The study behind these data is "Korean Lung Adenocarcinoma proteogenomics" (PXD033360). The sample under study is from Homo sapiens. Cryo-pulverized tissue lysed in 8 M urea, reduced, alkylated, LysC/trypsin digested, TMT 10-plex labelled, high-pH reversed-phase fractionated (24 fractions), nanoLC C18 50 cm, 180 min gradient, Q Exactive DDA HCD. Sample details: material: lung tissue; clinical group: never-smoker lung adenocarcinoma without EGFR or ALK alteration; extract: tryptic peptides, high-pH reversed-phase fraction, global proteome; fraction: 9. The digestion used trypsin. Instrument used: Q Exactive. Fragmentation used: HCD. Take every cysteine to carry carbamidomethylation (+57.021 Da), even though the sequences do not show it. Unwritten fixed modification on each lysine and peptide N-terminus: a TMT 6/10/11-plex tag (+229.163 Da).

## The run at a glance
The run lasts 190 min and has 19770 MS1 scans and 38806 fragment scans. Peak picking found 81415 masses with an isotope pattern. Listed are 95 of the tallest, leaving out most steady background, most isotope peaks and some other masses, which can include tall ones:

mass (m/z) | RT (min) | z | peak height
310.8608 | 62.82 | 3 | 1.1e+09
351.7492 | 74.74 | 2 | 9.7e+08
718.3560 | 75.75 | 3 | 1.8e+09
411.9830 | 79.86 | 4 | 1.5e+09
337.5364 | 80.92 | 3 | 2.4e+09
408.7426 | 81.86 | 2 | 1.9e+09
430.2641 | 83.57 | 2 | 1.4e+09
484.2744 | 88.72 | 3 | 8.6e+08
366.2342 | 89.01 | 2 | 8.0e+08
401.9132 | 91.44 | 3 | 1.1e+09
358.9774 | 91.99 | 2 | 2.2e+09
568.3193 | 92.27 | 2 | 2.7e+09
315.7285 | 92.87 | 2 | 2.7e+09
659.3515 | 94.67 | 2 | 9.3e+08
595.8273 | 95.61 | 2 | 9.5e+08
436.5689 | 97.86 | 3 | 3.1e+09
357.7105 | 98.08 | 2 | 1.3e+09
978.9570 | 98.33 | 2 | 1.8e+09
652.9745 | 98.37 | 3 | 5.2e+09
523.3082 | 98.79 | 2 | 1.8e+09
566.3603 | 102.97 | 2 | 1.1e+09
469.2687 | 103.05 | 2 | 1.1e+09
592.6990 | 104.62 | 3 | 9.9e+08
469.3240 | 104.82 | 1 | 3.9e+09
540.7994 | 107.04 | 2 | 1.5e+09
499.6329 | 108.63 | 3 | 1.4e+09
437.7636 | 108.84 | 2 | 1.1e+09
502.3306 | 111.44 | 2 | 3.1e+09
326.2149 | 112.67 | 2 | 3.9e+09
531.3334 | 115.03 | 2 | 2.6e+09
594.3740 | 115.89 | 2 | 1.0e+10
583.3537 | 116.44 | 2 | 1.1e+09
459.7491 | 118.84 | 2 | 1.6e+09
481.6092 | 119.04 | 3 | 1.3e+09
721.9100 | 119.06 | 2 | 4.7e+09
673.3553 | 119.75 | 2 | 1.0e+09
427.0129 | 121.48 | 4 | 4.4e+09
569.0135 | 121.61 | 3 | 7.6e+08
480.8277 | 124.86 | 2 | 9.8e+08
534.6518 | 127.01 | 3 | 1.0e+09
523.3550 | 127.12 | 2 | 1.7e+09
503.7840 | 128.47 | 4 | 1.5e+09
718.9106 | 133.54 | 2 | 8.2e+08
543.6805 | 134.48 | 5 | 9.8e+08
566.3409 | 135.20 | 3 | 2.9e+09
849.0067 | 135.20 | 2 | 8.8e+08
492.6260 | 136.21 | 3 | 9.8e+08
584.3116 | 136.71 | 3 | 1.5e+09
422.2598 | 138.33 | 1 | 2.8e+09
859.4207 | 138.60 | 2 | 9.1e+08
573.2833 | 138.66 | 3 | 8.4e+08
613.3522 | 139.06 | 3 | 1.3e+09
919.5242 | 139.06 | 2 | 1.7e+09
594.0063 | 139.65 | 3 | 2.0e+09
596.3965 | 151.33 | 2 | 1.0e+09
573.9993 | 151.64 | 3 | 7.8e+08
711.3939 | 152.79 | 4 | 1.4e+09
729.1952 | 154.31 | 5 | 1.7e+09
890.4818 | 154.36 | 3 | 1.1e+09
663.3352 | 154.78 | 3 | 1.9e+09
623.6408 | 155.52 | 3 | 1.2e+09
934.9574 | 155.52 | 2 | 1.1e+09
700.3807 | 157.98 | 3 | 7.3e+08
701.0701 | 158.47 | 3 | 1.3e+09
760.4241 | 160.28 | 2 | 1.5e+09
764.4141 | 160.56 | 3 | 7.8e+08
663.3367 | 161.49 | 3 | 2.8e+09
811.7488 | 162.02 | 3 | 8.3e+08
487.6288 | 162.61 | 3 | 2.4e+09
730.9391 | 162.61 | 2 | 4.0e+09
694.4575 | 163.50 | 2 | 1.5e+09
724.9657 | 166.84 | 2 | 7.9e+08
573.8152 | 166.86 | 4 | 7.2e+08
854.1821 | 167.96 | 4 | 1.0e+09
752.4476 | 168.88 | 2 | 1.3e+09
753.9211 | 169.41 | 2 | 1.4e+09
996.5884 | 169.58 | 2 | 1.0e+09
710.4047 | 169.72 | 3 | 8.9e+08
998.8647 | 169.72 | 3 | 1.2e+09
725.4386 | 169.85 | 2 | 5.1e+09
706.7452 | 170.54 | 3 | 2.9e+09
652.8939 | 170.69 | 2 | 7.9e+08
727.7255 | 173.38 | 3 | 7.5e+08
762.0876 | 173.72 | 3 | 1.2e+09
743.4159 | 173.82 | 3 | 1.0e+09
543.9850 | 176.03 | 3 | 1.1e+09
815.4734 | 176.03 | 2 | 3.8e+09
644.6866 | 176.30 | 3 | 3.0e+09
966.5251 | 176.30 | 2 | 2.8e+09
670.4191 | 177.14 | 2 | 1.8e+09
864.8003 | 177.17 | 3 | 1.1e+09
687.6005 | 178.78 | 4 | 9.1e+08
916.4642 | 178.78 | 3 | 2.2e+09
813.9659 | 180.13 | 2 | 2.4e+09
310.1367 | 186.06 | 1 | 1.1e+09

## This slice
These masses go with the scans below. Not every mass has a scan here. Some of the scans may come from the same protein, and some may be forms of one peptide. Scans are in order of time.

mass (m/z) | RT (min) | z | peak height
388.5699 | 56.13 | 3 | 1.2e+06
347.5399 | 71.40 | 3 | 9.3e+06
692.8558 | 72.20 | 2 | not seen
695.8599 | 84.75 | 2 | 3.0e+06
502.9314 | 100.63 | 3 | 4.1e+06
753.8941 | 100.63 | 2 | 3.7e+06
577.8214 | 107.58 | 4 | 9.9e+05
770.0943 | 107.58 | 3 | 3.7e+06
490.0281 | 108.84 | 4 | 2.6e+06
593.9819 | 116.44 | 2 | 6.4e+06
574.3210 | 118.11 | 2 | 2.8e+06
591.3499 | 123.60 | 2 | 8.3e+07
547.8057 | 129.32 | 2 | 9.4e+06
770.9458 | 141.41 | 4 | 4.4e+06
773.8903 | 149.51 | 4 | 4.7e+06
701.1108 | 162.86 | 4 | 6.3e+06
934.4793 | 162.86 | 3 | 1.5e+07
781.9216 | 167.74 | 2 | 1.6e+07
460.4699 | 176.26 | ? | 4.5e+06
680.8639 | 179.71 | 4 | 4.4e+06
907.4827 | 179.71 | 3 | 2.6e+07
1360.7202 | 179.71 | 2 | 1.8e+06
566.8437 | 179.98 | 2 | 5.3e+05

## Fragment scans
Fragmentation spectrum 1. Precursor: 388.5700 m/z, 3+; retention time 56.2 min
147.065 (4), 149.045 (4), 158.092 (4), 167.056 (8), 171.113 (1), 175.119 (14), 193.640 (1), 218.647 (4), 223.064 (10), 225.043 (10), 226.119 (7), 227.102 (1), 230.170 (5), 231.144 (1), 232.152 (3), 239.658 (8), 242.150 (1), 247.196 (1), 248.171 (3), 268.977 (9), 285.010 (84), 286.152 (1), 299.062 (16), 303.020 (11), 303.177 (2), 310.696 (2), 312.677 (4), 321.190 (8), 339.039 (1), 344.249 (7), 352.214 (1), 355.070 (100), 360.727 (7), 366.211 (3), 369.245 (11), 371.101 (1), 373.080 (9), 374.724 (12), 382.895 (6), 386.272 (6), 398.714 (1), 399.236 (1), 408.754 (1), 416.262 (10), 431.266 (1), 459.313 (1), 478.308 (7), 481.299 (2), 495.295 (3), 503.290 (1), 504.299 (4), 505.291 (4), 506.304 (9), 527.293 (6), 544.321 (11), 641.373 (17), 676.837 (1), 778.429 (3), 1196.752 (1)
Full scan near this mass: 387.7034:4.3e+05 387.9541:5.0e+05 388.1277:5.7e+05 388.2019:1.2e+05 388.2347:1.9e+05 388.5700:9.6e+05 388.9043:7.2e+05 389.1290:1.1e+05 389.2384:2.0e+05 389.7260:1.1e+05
Fragment assignments:
ion	m/z
y5	641.373
y1	175.119
b4(2+)	374.724
y4	544.321
y3	416.262
b2-17	506.304
y5(2+)	321.190
y4-17	527.293
prec-17(3+)	382.895
b1	386.272
intact tag	230.170
y5-17(2+)	312.677
y1-17	158.092
y6	778.429
b4-17(2+)	366.211
b6(2+)	495.295
b3(2+)	310.696
y2	303.177
b1(2+)	193.640
y2-17	286.152
b5(2+)	431.266
y3-17	399.236
Leading candidate: RHPQLQR (confidence 0.99)
Source protein: Neutrophil collagenase (MMP8, P22894)

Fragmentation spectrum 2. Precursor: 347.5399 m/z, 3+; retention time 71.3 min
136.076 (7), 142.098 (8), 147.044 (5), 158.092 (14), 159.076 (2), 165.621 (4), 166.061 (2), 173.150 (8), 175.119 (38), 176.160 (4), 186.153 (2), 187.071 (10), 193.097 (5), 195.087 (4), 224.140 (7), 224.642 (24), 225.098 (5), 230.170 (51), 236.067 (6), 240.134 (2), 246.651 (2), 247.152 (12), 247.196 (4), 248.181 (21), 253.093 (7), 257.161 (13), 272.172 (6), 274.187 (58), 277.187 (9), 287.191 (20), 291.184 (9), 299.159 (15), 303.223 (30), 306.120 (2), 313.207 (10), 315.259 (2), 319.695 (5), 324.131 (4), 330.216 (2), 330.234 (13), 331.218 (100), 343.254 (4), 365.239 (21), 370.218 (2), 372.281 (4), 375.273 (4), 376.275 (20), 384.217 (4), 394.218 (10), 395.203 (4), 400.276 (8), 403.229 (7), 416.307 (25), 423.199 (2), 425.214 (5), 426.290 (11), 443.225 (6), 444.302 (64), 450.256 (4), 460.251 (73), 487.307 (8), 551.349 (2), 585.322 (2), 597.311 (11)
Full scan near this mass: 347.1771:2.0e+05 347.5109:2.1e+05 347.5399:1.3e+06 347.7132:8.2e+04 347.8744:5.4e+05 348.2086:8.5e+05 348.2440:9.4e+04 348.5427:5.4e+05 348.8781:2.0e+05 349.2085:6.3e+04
Fragment assignments:
ion	m/z
b1	331.218
y4	460.251
b2	444.302
y2	274.187
intact tag	230.170
y1	175.119
a1	303.223
a2	416.307
y5(2+)	299.159
y1-17	158.092
y2-17	257.161
b2-18	426.290
y5	597.311
internal GE	187.071
b3(2+)	291.184
y3	403.229
y4-17	443.225
b4(2+)	319.695
internal HG	195.087
internal HGE	324.131
b5(2+)	384.217
internal GE-28	159.076
internal HGE-18	306.120
internal HGEV	423.199
Leading candidate: TLHGEVR (confidence 0.99)
Source protein: Tenascin (TNC, P24821)

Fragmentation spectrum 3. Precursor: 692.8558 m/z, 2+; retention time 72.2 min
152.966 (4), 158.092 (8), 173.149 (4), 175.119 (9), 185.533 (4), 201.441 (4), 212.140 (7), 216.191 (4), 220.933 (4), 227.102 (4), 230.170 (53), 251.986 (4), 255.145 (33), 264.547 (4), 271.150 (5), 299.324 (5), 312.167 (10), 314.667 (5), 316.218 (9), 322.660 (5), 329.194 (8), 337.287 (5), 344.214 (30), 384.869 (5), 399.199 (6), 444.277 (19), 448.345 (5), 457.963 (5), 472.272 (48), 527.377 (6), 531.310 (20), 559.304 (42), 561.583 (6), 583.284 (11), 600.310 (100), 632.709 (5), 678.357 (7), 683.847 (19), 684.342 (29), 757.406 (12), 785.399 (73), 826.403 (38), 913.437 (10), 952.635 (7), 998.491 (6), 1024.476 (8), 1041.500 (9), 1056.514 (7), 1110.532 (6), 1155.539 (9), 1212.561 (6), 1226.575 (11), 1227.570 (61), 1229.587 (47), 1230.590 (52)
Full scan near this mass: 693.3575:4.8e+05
Fragment assignments:
ion	m/z
y6	600.310
b5	785.399
intact tag	230.170
b2	472.272
b3	559.304
y8	826.403
y2-17	255.145
b1	344.214
prec-17(2+)	684.342
a3	531.310
a2	444.277
prec-18(2+)	683.847
a5	757.406
y6-17	583.284
y9	913.437
y3-17	312.167
y10	1041.500
y1	175.119
a1	316.218
y3	329.194
y1-17	158.092
y10-17	1024.476
b8	1056.514
y4-17	399.199
internal PE	227.102
Leading candidate: NQSPEPSSGPR (confidence 0.99)
Source protein: Raftlin (RFTN1, Q14699)

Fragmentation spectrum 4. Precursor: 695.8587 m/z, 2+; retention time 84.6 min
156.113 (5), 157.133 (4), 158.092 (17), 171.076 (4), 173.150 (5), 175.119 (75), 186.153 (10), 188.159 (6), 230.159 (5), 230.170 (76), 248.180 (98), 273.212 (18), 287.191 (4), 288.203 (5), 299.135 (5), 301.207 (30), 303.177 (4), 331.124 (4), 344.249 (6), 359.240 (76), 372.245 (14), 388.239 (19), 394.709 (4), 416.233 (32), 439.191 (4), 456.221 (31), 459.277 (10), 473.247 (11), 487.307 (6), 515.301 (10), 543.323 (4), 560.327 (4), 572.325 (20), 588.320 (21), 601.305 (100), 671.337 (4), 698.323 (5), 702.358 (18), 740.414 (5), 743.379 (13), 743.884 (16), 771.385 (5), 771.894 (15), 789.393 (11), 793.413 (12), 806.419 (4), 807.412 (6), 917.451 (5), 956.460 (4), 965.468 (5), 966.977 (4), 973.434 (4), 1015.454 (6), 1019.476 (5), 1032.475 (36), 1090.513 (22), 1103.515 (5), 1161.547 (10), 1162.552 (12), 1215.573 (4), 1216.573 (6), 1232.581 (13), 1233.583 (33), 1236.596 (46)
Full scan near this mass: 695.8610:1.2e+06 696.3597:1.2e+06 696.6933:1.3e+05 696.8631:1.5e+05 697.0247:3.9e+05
Fragment assignments:
ion	m/z
y3	359.240
intact tag	230.170
y1	175.119
b8	1032.475
b1	301.207
y10	1090.513
b4	588.320
a1	273.212
b5	702.358
y1-17	158.092
b2	372.245
b6	789.393
b3	459.277
a2	344.249
b8-17	1015.454
y2	288.203
y9	1019.476
b9	1103.515
b6-18	771.385
b7	917.451
internal SEN	331.124
a4	560.327
Leading candidate: AASENSQDALR (confidence 0.99)
Source protein: DNA-binding protein Ikaros (IKZF1, Q13422)

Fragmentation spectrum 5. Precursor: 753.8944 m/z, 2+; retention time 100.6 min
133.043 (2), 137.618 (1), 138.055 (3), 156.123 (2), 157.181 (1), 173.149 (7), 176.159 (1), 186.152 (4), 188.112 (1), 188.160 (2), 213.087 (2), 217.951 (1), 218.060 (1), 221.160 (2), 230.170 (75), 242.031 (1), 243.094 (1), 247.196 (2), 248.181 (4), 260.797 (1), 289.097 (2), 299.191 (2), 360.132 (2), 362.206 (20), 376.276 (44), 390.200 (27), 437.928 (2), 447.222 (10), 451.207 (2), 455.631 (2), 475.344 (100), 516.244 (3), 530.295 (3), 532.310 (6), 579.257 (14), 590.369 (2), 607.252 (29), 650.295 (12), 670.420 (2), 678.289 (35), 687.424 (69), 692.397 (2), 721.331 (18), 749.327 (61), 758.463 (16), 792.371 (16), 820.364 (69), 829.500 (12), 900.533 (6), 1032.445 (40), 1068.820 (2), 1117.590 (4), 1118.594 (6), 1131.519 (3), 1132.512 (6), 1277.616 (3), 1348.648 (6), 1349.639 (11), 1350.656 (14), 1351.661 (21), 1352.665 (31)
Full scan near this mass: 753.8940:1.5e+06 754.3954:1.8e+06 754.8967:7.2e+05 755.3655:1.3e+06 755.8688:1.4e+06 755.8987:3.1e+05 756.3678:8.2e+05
Fragment assignments:
ion	m/z
y2	475.344
intact tag	230.170
b6	820.364
y4	687.424
b5	749.327
y1	376.276
b8	1032.445
b4	678.289
b3	607.252
b1	390.200
a1	362.206
a5	721.331
y5	758.463
a6	792.371
a3	579.257
y6	829.500
a4	650.295
b2	447.222
y7	900.533
y9	1117.590
b9	1131.519
internal PD	213.087
internal GCA	289.097
y3	590.369
C(cam) immonium	133.043
internal GCAA	360.132
internal GC	218.060
Leading candidate: CGCAAAPDVK (confidence 0.99)
Source protein: Tenascin (TNC, P24821)

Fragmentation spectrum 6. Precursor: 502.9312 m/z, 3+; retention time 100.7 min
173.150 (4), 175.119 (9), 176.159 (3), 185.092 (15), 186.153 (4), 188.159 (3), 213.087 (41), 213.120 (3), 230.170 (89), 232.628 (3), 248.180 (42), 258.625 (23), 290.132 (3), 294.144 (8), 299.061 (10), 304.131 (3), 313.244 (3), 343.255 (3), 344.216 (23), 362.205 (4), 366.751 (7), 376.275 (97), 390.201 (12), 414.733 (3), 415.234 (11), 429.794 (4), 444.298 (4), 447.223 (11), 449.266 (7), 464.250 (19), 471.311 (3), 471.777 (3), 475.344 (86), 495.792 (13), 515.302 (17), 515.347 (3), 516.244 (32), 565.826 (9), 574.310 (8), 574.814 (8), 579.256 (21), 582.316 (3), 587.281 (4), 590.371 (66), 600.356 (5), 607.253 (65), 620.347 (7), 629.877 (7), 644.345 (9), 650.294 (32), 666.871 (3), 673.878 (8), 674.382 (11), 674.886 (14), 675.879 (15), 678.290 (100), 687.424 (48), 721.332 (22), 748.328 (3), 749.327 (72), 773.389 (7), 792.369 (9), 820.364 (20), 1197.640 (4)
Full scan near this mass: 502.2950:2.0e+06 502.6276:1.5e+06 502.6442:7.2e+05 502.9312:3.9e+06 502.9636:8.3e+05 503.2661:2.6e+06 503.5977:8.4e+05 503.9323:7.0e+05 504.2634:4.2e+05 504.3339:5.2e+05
The same neutral mass as scan 5, in a different charge state and at about the same time. The peaks in common include scan 5's b3, b4, b5, b6, y1, y2, y3 and y4.
Fragment assignments:
ion	m/z
b4	678.290
y1	376.275
intact tag	230.170
y2	475.344
b5	749.327
y3	590.371
b3	607.253
y4	687.424
internal PD	213.087
a4	650.294
y4(2+)	344.216
a5	721.332
a3	579.256
b6	820.364
internal PD-28	185.092
b1	390.201
b2	447.223
a6	792.369
a1	362.205
Leading candidate: CGCAAAPDVK (confidence 0.99)
Source protein: Tenascin (TNC, P24821)

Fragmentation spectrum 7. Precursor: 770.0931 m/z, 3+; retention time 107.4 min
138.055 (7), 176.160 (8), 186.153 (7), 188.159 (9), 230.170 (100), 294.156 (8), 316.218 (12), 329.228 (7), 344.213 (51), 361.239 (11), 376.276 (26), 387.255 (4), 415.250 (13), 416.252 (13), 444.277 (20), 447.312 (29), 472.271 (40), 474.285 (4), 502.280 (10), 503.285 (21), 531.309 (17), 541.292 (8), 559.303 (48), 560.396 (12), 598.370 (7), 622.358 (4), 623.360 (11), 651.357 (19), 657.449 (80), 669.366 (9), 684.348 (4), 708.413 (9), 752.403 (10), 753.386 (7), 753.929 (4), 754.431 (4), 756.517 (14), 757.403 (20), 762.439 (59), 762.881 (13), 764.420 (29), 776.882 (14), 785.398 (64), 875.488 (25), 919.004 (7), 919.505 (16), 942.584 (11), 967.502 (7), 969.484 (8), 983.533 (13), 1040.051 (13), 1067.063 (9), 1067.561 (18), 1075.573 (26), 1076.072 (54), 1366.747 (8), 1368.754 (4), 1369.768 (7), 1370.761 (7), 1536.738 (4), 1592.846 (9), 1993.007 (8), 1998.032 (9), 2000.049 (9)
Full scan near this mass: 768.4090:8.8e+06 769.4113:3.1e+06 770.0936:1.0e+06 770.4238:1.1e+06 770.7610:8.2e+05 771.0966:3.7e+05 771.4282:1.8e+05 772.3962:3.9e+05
Compared with scan 3, the neutral mass is about 923.56 Da heavier. The peaks in common include that scan's b1, b2, b3 and b5.
Fragment assignments:
ion	m/z
intact tag	230.170
y4	657.449
b5	785.398
y13(2+)	762.439
b1	344.213
b3	559.303
b2	472.271
prec-17(3+)	764.420
y2	447.312
y1	376.276
y15(2+)	875.488
a5	757.403
a2	444.277
a3	531.309
y16(2+) 13C	919.505
y5	756.517
b13(2+)	776.882
y3	560.396
a1	316.218
y7	942.584
b7	969.484
b3-18	541.292
y4(2+)	329.228
y9(2+)	598.370
y16(2+)	919.004
y13-17(2+) 13C	754.431
y13-17(2+)	753.929
Leading candidate: NQSPEPSSGPRGEVPLAK (confidence 0.99)
Source protein: Raftlin (RFTN1, Q14699)

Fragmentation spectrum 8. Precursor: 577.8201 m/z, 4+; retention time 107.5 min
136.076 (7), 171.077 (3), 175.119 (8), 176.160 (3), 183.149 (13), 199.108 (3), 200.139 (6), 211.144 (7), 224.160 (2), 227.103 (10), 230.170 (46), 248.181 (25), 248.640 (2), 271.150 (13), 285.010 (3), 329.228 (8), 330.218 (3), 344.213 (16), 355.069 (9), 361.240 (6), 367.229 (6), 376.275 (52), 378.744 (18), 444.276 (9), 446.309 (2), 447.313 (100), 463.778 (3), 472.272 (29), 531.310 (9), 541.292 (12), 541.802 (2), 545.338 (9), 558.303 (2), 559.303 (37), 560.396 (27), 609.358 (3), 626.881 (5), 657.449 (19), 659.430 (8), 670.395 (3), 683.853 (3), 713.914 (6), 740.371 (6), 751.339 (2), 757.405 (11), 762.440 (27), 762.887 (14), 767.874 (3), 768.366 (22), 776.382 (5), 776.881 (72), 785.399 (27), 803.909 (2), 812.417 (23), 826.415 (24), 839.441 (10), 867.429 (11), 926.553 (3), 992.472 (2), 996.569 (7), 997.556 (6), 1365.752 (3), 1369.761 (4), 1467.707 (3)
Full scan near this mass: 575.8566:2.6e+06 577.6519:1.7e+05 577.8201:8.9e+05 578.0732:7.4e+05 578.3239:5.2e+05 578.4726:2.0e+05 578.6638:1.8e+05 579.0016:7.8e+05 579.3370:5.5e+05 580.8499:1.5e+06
The same neutral mass as scan 7, at another charge and at about the same time. Recurring here: that scan's b5, b13(2+), y1, y2, y3, y4, y4(2+) and y13(2+).
Fragment assignments:
ion	m/z
y2	447.313
b13(2+)	776.881
y1	376.275
intact tag	230.170
b3	559.303
b2	472.272
b5	785.399
y13(2+)	762.440
y3	560.396
b14(2+)	826.415
b5-17	768.366
y4	657.449
b1	344.213
internal PL-28	183.149
b3-18	541.292
a5	757.405
internal PE	227.103
a3	531.310
a2	444.276
y4(2+)	329.228
internal PL	211.144
y12(2+)	713.914
y10(2+)	626.881
internal PE-28	199.108
y11(2+)	670.395
b11(2+)	683.853
b13-18(2+)	767.874
y2(2+)	224.160
Leading candidate: NQSPEPSSGPRGEVPLAK (confidence 0.99)
Source protein: Raftlin (RFTN1, Q14699)

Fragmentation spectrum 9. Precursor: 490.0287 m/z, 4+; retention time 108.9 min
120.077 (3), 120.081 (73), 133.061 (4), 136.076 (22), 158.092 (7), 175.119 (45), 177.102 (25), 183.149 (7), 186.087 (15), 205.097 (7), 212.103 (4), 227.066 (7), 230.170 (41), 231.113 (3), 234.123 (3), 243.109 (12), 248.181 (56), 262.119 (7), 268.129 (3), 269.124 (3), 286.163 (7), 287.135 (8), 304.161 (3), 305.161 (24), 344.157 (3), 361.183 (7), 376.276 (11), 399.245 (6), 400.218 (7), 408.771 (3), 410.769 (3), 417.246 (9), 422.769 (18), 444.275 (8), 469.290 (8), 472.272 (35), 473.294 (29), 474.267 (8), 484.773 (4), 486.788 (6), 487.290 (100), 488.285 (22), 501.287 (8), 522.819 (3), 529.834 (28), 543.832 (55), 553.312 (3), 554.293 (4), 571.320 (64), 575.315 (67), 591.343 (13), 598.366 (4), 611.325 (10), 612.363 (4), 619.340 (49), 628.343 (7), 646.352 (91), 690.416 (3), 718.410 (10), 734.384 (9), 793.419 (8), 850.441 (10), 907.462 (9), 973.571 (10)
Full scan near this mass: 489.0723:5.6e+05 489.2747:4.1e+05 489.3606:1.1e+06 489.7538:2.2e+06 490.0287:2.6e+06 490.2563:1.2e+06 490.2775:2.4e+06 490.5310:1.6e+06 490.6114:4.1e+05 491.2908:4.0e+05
Fragment assignments:
ion	m/z
b5(2+)	487.290
y5	571.320
b6(2+)	543.832
y1	175.119
intact tag	230.170
Y immonium	136.076
b4(2+)	422.769
b5	973.571
y6	734.384
y4	474.267
y2-17	287.135
y1-17	158.092
y3	361.183
y5(2+)	286.163
y5-17	554.293
b7(2+)	612.363
y2	304.161
y3-17	344.157
y5-18	553.312
Leading candidate: GKAEELHYPLGER (confidence 0.99)
Source protein: Reticulocalbin-2 (RCN2, Q14257)

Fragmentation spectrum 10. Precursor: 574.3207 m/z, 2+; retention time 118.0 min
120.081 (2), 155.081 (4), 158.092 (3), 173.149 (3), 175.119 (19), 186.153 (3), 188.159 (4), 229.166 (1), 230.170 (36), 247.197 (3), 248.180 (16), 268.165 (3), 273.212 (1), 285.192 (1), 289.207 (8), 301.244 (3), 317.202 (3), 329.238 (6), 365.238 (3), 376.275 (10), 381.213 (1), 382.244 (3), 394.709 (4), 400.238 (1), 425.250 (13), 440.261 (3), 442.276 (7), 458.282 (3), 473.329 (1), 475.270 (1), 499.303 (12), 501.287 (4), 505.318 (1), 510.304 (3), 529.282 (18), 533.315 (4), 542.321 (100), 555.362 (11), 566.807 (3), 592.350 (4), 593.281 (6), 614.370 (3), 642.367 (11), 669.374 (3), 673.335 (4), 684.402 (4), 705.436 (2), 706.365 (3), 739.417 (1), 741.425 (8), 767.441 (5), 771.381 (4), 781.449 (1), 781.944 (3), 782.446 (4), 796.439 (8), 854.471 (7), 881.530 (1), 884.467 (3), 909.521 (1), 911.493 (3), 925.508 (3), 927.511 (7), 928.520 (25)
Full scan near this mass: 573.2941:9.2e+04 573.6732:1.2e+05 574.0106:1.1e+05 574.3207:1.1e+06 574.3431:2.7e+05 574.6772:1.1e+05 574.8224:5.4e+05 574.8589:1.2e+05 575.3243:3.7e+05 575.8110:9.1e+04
Fragment assignments:
ion	m/z
prec-64(2+)	542.321
intact tag	230.170
y1	175.119
b3-64	529.282
y4-17	425.250
b4-64	642.367
y5	555.362
b6-64	796.439
a1	289.207
y4	442.276
b3	593.281
y7-64	767.441
y6	684.402
b1	317.202
b4	706.365
y1-17	158.092
b5-64	739.417
b2-64	400.238
b7-64	909.521
Leading candidate: SM[Oxidation]EIPGLR (confidence 0.98)
Source protein: Tenascin (TNC, P24821)

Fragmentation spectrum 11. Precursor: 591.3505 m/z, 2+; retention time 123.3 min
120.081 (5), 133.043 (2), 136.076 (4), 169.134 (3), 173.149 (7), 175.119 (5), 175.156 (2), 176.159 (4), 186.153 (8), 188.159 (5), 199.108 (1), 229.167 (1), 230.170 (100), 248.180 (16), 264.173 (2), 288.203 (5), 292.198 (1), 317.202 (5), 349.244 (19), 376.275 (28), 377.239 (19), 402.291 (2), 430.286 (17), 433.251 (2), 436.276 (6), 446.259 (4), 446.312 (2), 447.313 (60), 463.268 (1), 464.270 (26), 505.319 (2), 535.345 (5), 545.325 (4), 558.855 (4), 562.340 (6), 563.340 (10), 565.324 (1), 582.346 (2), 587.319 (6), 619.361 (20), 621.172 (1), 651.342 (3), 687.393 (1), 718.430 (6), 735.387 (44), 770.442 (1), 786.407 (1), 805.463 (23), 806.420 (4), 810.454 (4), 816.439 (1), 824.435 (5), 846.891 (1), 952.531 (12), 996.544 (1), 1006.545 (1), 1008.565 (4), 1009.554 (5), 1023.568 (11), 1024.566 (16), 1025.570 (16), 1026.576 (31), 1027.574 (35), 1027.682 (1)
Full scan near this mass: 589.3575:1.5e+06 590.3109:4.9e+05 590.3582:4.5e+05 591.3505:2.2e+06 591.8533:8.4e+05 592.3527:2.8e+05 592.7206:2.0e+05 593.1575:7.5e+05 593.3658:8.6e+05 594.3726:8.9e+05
Fragment assignments:
ion	m/z
intact tag	230.170
y2	447.313
b5	735.387
y1	376.275
b2	464.270
y6	805.463
y4	619.361
b1	377.239
a1	349.244
y2-17	430.286
b3	563.340
y5	718.430
a2	436.276
y3	562.340
a3	535.345
F immonium	120.081
b2-18	446.259
b6	806.420
b3-18	545.325
prec-18(2+)	582.346
Leading candidate: FSVGDAK (confidence 0.99)
Source protein: Tenascin (TNC, P24821)

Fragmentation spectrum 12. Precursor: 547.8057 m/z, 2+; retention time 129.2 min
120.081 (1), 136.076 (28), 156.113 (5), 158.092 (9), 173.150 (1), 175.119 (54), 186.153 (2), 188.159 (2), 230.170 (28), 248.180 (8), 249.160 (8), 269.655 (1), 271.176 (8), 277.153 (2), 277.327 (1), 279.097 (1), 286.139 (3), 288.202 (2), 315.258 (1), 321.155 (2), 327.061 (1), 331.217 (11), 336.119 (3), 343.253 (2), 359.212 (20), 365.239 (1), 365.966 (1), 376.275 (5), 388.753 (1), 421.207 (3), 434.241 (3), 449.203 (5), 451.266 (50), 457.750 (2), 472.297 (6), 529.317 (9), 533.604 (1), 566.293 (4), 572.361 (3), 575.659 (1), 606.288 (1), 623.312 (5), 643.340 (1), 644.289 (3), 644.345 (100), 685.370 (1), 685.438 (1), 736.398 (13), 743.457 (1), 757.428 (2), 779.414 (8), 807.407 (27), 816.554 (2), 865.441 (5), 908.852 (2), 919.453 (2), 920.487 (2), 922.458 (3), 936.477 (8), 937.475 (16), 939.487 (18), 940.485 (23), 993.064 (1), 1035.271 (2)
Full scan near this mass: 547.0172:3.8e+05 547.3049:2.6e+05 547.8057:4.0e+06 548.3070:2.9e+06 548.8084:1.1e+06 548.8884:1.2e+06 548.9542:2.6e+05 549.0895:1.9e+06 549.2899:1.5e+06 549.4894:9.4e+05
Fragment assignments:
ion	m/z
b4	644.345
y1	175.119
y3	451.266
Y immonium	136.076
intact tag	230.170
b5	807.407
b1	359.212
y6	736.398
a1	331.217
b3	529.317
y1-17	158.092
internal YI-28	249.160
a5	779.414
y2-17	271.176
b2	472.297
y5	623.312
internal IGDY	449.203
y4	566.293
internal IGD	286.139
y3-17	434.241
internal GDY	336.119
b6	920.487
internal YI	277.153
y2	288.202
y5-17	606.288
internal DY	279.097
Leading candidate: EIGDYIR (confidence 0.99)
Source protein: H/ACA ribonucleoprotein complex subunit DKC1 (DKC1, O60832)

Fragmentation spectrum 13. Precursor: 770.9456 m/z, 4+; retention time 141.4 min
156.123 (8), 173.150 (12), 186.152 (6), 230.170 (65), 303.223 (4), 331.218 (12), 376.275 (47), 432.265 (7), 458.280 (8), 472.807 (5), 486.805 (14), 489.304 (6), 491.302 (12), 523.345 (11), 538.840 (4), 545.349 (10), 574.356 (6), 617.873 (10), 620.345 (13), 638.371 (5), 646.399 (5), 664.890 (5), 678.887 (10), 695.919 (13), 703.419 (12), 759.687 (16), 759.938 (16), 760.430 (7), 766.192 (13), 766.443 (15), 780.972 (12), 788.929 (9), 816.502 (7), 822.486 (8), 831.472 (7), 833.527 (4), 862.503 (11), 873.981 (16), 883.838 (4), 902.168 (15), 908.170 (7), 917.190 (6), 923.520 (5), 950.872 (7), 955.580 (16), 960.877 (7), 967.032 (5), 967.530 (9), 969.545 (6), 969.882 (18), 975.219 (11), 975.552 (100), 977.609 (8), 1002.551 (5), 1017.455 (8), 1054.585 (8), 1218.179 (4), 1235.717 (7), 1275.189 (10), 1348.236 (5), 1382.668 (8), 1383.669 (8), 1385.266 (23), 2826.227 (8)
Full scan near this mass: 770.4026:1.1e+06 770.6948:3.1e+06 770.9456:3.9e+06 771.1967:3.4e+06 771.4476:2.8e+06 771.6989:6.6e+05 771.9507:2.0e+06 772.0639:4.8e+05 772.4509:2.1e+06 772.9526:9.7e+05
Fragment assignments:
ion	m/z
intact tag	230.170
y1	376.275
b7-17	955.580
b15(2+)	873.981
b22(3+)	902.168
prec-17(4+)	766.443
b7(2+)	486.805
y9(2+)	695.919
y3	620.345
prec-18(4+)	766.192
b5	703.419
y2	491.302
y11(2+)	780.972
b1	331.218
y12(2+)	862.503
b11(2+)	678.887
y7(2+)	617.873
b3	545.349
b13(2+)	788.929
b17(2+) 13C	967.530
y4	977.609
y16(2+)	1054.585
b6	816.502
b2	432.265
y6(2+)	574.356
y4(2+)	489.304
y22(3+)	917.190
b4	646.399
b16(2+)	923.520
b18(2+)	1002.551
b17(2+)	967.032
y5(2+)	538.840
a1	303.223
Leading candidate: TTLTGLRPGTEYGIGVSAVKEDK at M+1 (confidence 0.99)
Source protein: Tenascin (TNC, P24821)

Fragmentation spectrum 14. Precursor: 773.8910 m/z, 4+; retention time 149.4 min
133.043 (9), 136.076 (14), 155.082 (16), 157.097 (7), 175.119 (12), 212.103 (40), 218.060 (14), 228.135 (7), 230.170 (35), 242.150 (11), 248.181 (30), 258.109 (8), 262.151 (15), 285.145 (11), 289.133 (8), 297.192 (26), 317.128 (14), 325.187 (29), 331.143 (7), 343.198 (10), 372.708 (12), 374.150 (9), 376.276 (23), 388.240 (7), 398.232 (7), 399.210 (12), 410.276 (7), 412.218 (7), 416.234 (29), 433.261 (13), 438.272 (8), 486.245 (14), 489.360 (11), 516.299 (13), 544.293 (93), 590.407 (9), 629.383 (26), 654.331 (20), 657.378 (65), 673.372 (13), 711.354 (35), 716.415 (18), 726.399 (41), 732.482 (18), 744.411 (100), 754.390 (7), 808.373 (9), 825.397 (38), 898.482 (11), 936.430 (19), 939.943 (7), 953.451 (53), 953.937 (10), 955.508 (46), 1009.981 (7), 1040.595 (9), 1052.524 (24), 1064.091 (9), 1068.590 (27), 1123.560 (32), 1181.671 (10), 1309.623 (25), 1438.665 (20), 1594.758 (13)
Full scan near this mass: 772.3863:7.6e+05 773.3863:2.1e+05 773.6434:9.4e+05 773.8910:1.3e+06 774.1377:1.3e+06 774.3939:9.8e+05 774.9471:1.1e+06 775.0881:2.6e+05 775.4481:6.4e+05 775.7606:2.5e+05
Fragment assignments:
ion	m/z
b5	744.411
b3	544.293
b4	657.378
y9	953.451
b8	955.508
b5-18	726.399
internal PGG	212.103
y8	825.397
y7	711.354
intact tag	230.170
y11	1123.560
internal PGGL	325.187
b2	416.234
b9	1068.590
a4	629.383
y13	1309.623
y10	1052.524
y6	654.331
y14	1438.665
y9-17	936.430
a5	716.415
internal PG	155.082
y2	262.151
y4	486.245
internal CG	218.060
internal CGV	317.128
y16	1594.758
a3	516.299
y1	175.119
y3	399.210
b7	898.482
internal QL	242.150
b10	1181.671
y8-17	808.373
C(cam) immonium	133.043
a9	1040.595
internal CGVG	374.150
internal EQ	258.109
internal PGGLL	438.272
a2	388.240
internal VQ	228.135
internal GV	157.097
internal LCG	331.143
Leading candidate: GEQLSPGGLLCGVGVEGEAVQNGPASHSR at M+1 (confidence 0.99)
Source protein: Raftlin (RFTN1, Q14699)

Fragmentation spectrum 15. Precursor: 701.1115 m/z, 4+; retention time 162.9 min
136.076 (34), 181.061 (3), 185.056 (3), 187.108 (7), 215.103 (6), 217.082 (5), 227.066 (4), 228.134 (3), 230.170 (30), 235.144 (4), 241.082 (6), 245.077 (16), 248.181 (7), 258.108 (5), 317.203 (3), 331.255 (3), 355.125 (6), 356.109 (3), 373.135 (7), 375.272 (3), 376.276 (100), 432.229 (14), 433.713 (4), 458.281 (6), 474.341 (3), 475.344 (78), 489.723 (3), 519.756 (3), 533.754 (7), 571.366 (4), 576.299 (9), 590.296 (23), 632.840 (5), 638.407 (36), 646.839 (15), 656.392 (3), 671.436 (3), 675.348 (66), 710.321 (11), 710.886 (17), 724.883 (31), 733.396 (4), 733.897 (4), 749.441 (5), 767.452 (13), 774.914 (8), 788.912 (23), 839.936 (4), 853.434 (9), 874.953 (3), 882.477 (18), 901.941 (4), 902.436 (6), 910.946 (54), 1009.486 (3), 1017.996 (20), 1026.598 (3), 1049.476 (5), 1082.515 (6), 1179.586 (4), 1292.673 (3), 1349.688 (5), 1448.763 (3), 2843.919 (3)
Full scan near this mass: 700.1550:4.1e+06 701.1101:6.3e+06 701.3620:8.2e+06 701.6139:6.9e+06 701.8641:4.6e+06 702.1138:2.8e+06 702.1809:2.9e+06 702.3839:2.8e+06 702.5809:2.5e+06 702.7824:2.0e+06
Fragment assignments:
ion	m/z
y1	376.276
y2	475.344
b10(2+)	675.348
b14(2+)	910.946
y3	638.407
Y immonium	136.076
b11(2+)	724.883
intact tag	230.170
b12(2+)	788.912
b8(2+)	590.296
b16(2+)	1017.996
y5	882.477
internal ED	245.077
b9(2+)	646.839
b2	432.229
y4	767.452
b4	710.321
b13(2+)	853.434
b7(2+)	533.754
internal DV-28	187.108
internal QED	373.135
internal DV	215.103
internal QED-18	355.125
b14-17(2+)	902.436
b17(2+)	1082.515
b7-17	1049.476
internal QE	258.108
b10	1349.688
y4-18	749.441
internal ED-28	217.082
internal ED-18	227.066
b8	1179.586
b14-18(2+)	901.941
b5(2+)	433.713
internal VQ	228.134
b9	1292.673
b16-17(2+)	1009.486
b6-17(2+)	489.723
b11	1448.763
b1	317.203
Leading candidate: SDYDREALLGVQEDVDEYVK (confidence 0.99)
Source protein: Reticulocalbin-2 (RCN2, Q14257)

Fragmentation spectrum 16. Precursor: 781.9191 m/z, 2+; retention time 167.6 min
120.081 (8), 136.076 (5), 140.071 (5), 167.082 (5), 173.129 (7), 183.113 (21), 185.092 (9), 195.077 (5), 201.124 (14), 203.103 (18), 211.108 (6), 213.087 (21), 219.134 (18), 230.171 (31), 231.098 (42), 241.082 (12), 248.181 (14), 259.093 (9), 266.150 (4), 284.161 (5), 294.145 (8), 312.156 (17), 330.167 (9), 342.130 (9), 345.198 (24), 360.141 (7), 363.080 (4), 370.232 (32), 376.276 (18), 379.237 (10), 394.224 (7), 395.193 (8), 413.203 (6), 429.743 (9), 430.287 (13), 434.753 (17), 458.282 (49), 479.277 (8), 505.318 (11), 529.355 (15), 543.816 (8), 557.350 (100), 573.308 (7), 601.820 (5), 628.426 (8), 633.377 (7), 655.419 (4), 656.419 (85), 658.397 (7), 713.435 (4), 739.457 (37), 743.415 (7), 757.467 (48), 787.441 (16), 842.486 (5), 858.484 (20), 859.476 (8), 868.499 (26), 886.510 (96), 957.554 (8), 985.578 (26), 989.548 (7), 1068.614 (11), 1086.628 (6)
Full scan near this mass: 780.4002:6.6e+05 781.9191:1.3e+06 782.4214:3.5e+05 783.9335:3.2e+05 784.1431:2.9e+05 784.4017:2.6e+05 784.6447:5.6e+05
Fragment assignments:
ion	m/z
b3	557.350
b6	886.510
b4	656.419
b2	458.282
b5	757.467
internal TE	231.098
b5-18	739.457
intact tag	230.171
b7	985.578
b6-18	868.499
b1	345.198
internal TE-18	213.087
y2	219.134
internal TE-28	203.103
a3	529.355
y2-18	201.124
a2	430.287
internal EE-18	241.082
b8-18	1068.614
y3-18	330.167
internal TEE-18	342.130
internal EE	259.093
a4	628.426
internal TEE	360.141
b8	1086.628
Leading candidate: DLVVTEVTEETV (confidence 0.99)
Source protein: Tenascin (TNC, P24821)

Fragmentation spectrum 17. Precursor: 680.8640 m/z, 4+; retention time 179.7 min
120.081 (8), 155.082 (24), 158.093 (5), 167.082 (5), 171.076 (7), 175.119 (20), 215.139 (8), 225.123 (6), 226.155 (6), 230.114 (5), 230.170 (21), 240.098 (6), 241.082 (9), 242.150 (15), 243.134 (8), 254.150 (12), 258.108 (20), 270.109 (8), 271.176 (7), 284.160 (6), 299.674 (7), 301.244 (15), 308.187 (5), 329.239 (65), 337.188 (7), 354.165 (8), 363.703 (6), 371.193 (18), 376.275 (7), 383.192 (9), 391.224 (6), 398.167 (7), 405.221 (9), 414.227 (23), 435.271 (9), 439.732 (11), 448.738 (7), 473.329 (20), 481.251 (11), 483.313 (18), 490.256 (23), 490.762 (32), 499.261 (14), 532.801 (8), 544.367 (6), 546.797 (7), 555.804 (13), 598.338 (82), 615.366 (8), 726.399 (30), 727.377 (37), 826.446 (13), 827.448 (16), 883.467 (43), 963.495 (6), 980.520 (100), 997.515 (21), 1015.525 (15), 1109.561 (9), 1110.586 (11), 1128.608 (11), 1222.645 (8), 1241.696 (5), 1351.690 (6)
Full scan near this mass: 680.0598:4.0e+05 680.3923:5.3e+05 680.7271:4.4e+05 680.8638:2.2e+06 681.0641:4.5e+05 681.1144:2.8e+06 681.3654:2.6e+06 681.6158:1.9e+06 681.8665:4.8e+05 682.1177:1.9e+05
Fragment assignments:
ion	m/z
y8	980.520
b4	598.338
b1	329.239
y7	883.467
y5	727.377
y8(2+)	490.762
b5	726.399
internal PG	155.082
b8-18	997.515
intact tag	230.170
internal QE	258.108
y1	175.119
b3	483.313
internal IQE	371.193
b6	827.448
a1	301.244
b8	1015.525
internal IQ	242.150
y6	826.446
internal PGV	254.150
b9	1128.608
y3	435.271
y9	1109.561
internal EPGV	383.192
internal PGD	270.109
y10	1222.645
F immonium	120.081
internal TI	215.139
internal EL	243.134
y4(2+)	299.674
internal PGDQ	398.167
y2-17	271.176
y11	1351.690
internal QE-18	240.098
y8-17	963.495
internal EL-18	225.123
internal QT	230.114
y1-17	158.093
b10	1241.696
Leading candidate: VPGDQTSTIIQELEPGVEYFIR (confidence 0.99)
Source protein: Tenascin (TNC, P24821)

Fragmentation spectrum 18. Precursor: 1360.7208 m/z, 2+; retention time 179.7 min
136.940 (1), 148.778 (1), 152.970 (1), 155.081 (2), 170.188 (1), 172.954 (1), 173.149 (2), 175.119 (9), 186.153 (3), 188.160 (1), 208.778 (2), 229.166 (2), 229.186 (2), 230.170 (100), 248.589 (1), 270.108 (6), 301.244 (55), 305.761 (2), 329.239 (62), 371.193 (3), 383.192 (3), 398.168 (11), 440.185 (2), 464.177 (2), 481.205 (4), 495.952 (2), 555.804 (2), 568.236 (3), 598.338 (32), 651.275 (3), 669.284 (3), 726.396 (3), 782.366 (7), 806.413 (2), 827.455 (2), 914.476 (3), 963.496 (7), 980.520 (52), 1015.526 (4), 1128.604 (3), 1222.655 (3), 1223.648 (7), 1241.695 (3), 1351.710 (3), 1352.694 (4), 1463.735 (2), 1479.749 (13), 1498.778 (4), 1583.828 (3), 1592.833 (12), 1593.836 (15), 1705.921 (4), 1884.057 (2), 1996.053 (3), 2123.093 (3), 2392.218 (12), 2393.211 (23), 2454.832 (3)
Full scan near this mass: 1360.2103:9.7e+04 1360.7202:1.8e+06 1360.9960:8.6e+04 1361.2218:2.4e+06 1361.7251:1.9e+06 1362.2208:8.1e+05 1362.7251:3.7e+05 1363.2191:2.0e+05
The same neutral mass as scan 17, at another charge and at about the same time. Recurring here: scan 17's b6, b8, b9, b10, y1, y8, y10 and y11.
Fragment assignments:
ion	m/z
intact tag	230.170
b1	329.239
a1	301.244
y8	980.520
b4	598.338
y21 13C	2393.211
y13 13C	1593.836
y12	1479.749
y13	1592.833
y21	2392.218
internal PGDQ	398.168
y1	175.119
y8-17	963.496
internal PGD	270.108
y14	1705.921
b8	1015.526
b12	1498.778
internal EPGV	383.192
b10	1241.695
y10	1222.655
y11	1351.710
b9	1128.604
b18	2123.093
b7	914.476
b5	726.396
internal IQE	371.193
b6	827.455
internal PG	155.081
internal EYF	440.185
Leading candidate: VPGDQTSTIIQELEPGVEYFIR (confidence 0.99)
Source protein: Tenascin (TNC, P24821)

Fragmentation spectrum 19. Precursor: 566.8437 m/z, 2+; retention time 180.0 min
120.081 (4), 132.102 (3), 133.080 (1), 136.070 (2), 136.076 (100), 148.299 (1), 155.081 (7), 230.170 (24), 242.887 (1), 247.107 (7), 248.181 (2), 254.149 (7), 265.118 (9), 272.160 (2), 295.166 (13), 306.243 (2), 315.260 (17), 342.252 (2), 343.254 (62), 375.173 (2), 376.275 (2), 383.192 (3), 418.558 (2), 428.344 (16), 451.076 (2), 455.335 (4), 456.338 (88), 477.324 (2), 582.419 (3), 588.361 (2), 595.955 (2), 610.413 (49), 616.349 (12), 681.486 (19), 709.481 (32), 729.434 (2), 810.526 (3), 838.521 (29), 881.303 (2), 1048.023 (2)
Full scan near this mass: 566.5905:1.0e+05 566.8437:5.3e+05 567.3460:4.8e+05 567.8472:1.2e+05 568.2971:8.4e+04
Fragment assignments:
ion	m/z
Y immonium	136.076
b2	456.338
b1	343.254
b4	610.413
b5	709.481
b6	838.521
intact tag	230.170
a5	681.486
a1	315.260
a2	428.344
y2	295.166
internal PGV	254.149
internal PG	155.081
y1	132.102
a6	810.526
internal PGVE	383.192
a4	582.419
Leading candidate: LIPGVEYL (confidence 0.99)
Source protein: Tenascin (TNC, P24821)

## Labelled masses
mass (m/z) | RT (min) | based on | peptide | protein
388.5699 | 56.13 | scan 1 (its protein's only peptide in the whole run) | RHPQLQR | MMP8 (rests on one peptide)
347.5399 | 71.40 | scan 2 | TLHGEVR | TNC
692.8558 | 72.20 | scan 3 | NQSPEPSSGPR | RFTN1
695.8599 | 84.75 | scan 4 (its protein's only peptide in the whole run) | AASENSQDALR | IKZF1 (rests on one peptide)
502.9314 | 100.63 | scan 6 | CGCAAAPDVK | TNC
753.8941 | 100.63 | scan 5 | CGCAAAPDVK | TNC
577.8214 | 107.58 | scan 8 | NQSPEPSSGPRGEVPLAK | RFTN1
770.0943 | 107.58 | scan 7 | NQSPEPSSGPRGEVPLAK | RFTN1
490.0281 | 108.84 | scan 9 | GKAEELHYPLGER | RCN2
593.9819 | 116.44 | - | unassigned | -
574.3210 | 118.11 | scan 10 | SM[Oxidation]EIPGLR | TNC
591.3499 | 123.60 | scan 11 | FSVGDAK | TNC
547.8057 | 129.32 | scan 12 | EIGDYIR | DKC1
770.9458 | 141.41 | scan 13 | TTLTGLRPGTEYGIGVSAVKEDK at M+1 | TNC
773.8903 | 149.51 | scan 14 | GEQLSPGGLLCGVGVEGEAVQNGPASHSR at M+1 | RFTN1
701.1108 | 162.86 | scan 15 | SDYDREALLGVQEDVDEYVK | RCN2
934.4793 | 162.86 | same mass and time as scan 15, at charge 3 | SDYDREALLGVQEDVDEYVK | RCN2
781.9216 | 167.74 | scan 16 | DLVVTEVTEETV | TNC
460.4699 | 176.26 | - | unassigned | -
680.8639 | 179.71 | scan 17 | VPGDQTSTIIQELEPGVEYFIR | TNC
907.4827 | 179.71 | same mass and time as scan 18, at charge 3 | VPGDQTSTIIQELEPGVEYFIR | TNC
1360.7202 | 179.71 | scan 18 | VPGDQTSTIIQELEPGVEYFIR | TNC
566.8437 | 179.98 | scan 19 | LIPGVEYL | TNC

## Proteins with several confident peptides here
- Scans 2, 5, 6, 10, 11, 13, 16, 17, 18 and 19: 8 peptides of Tenascin (TNC, P24821). These scans cover residues 111-120, 628-639, 670-691, 950-972, 1310-1317, 1325-1331, 1769-1776 and 2090-2096 of its 2201 residues.
- Scans 3, 7, 8 and 14: 3 peptides of Raftlin (RFTN1, Q14699). These scans cover residues 218-235 and 517-545 of its 578 residues.
- Scans 9 and 15: 2 peptides of Reticulocalbin-2 (RCN2, Q14257). These scans cover residues 23-35 and 37-56 of its 317 residues.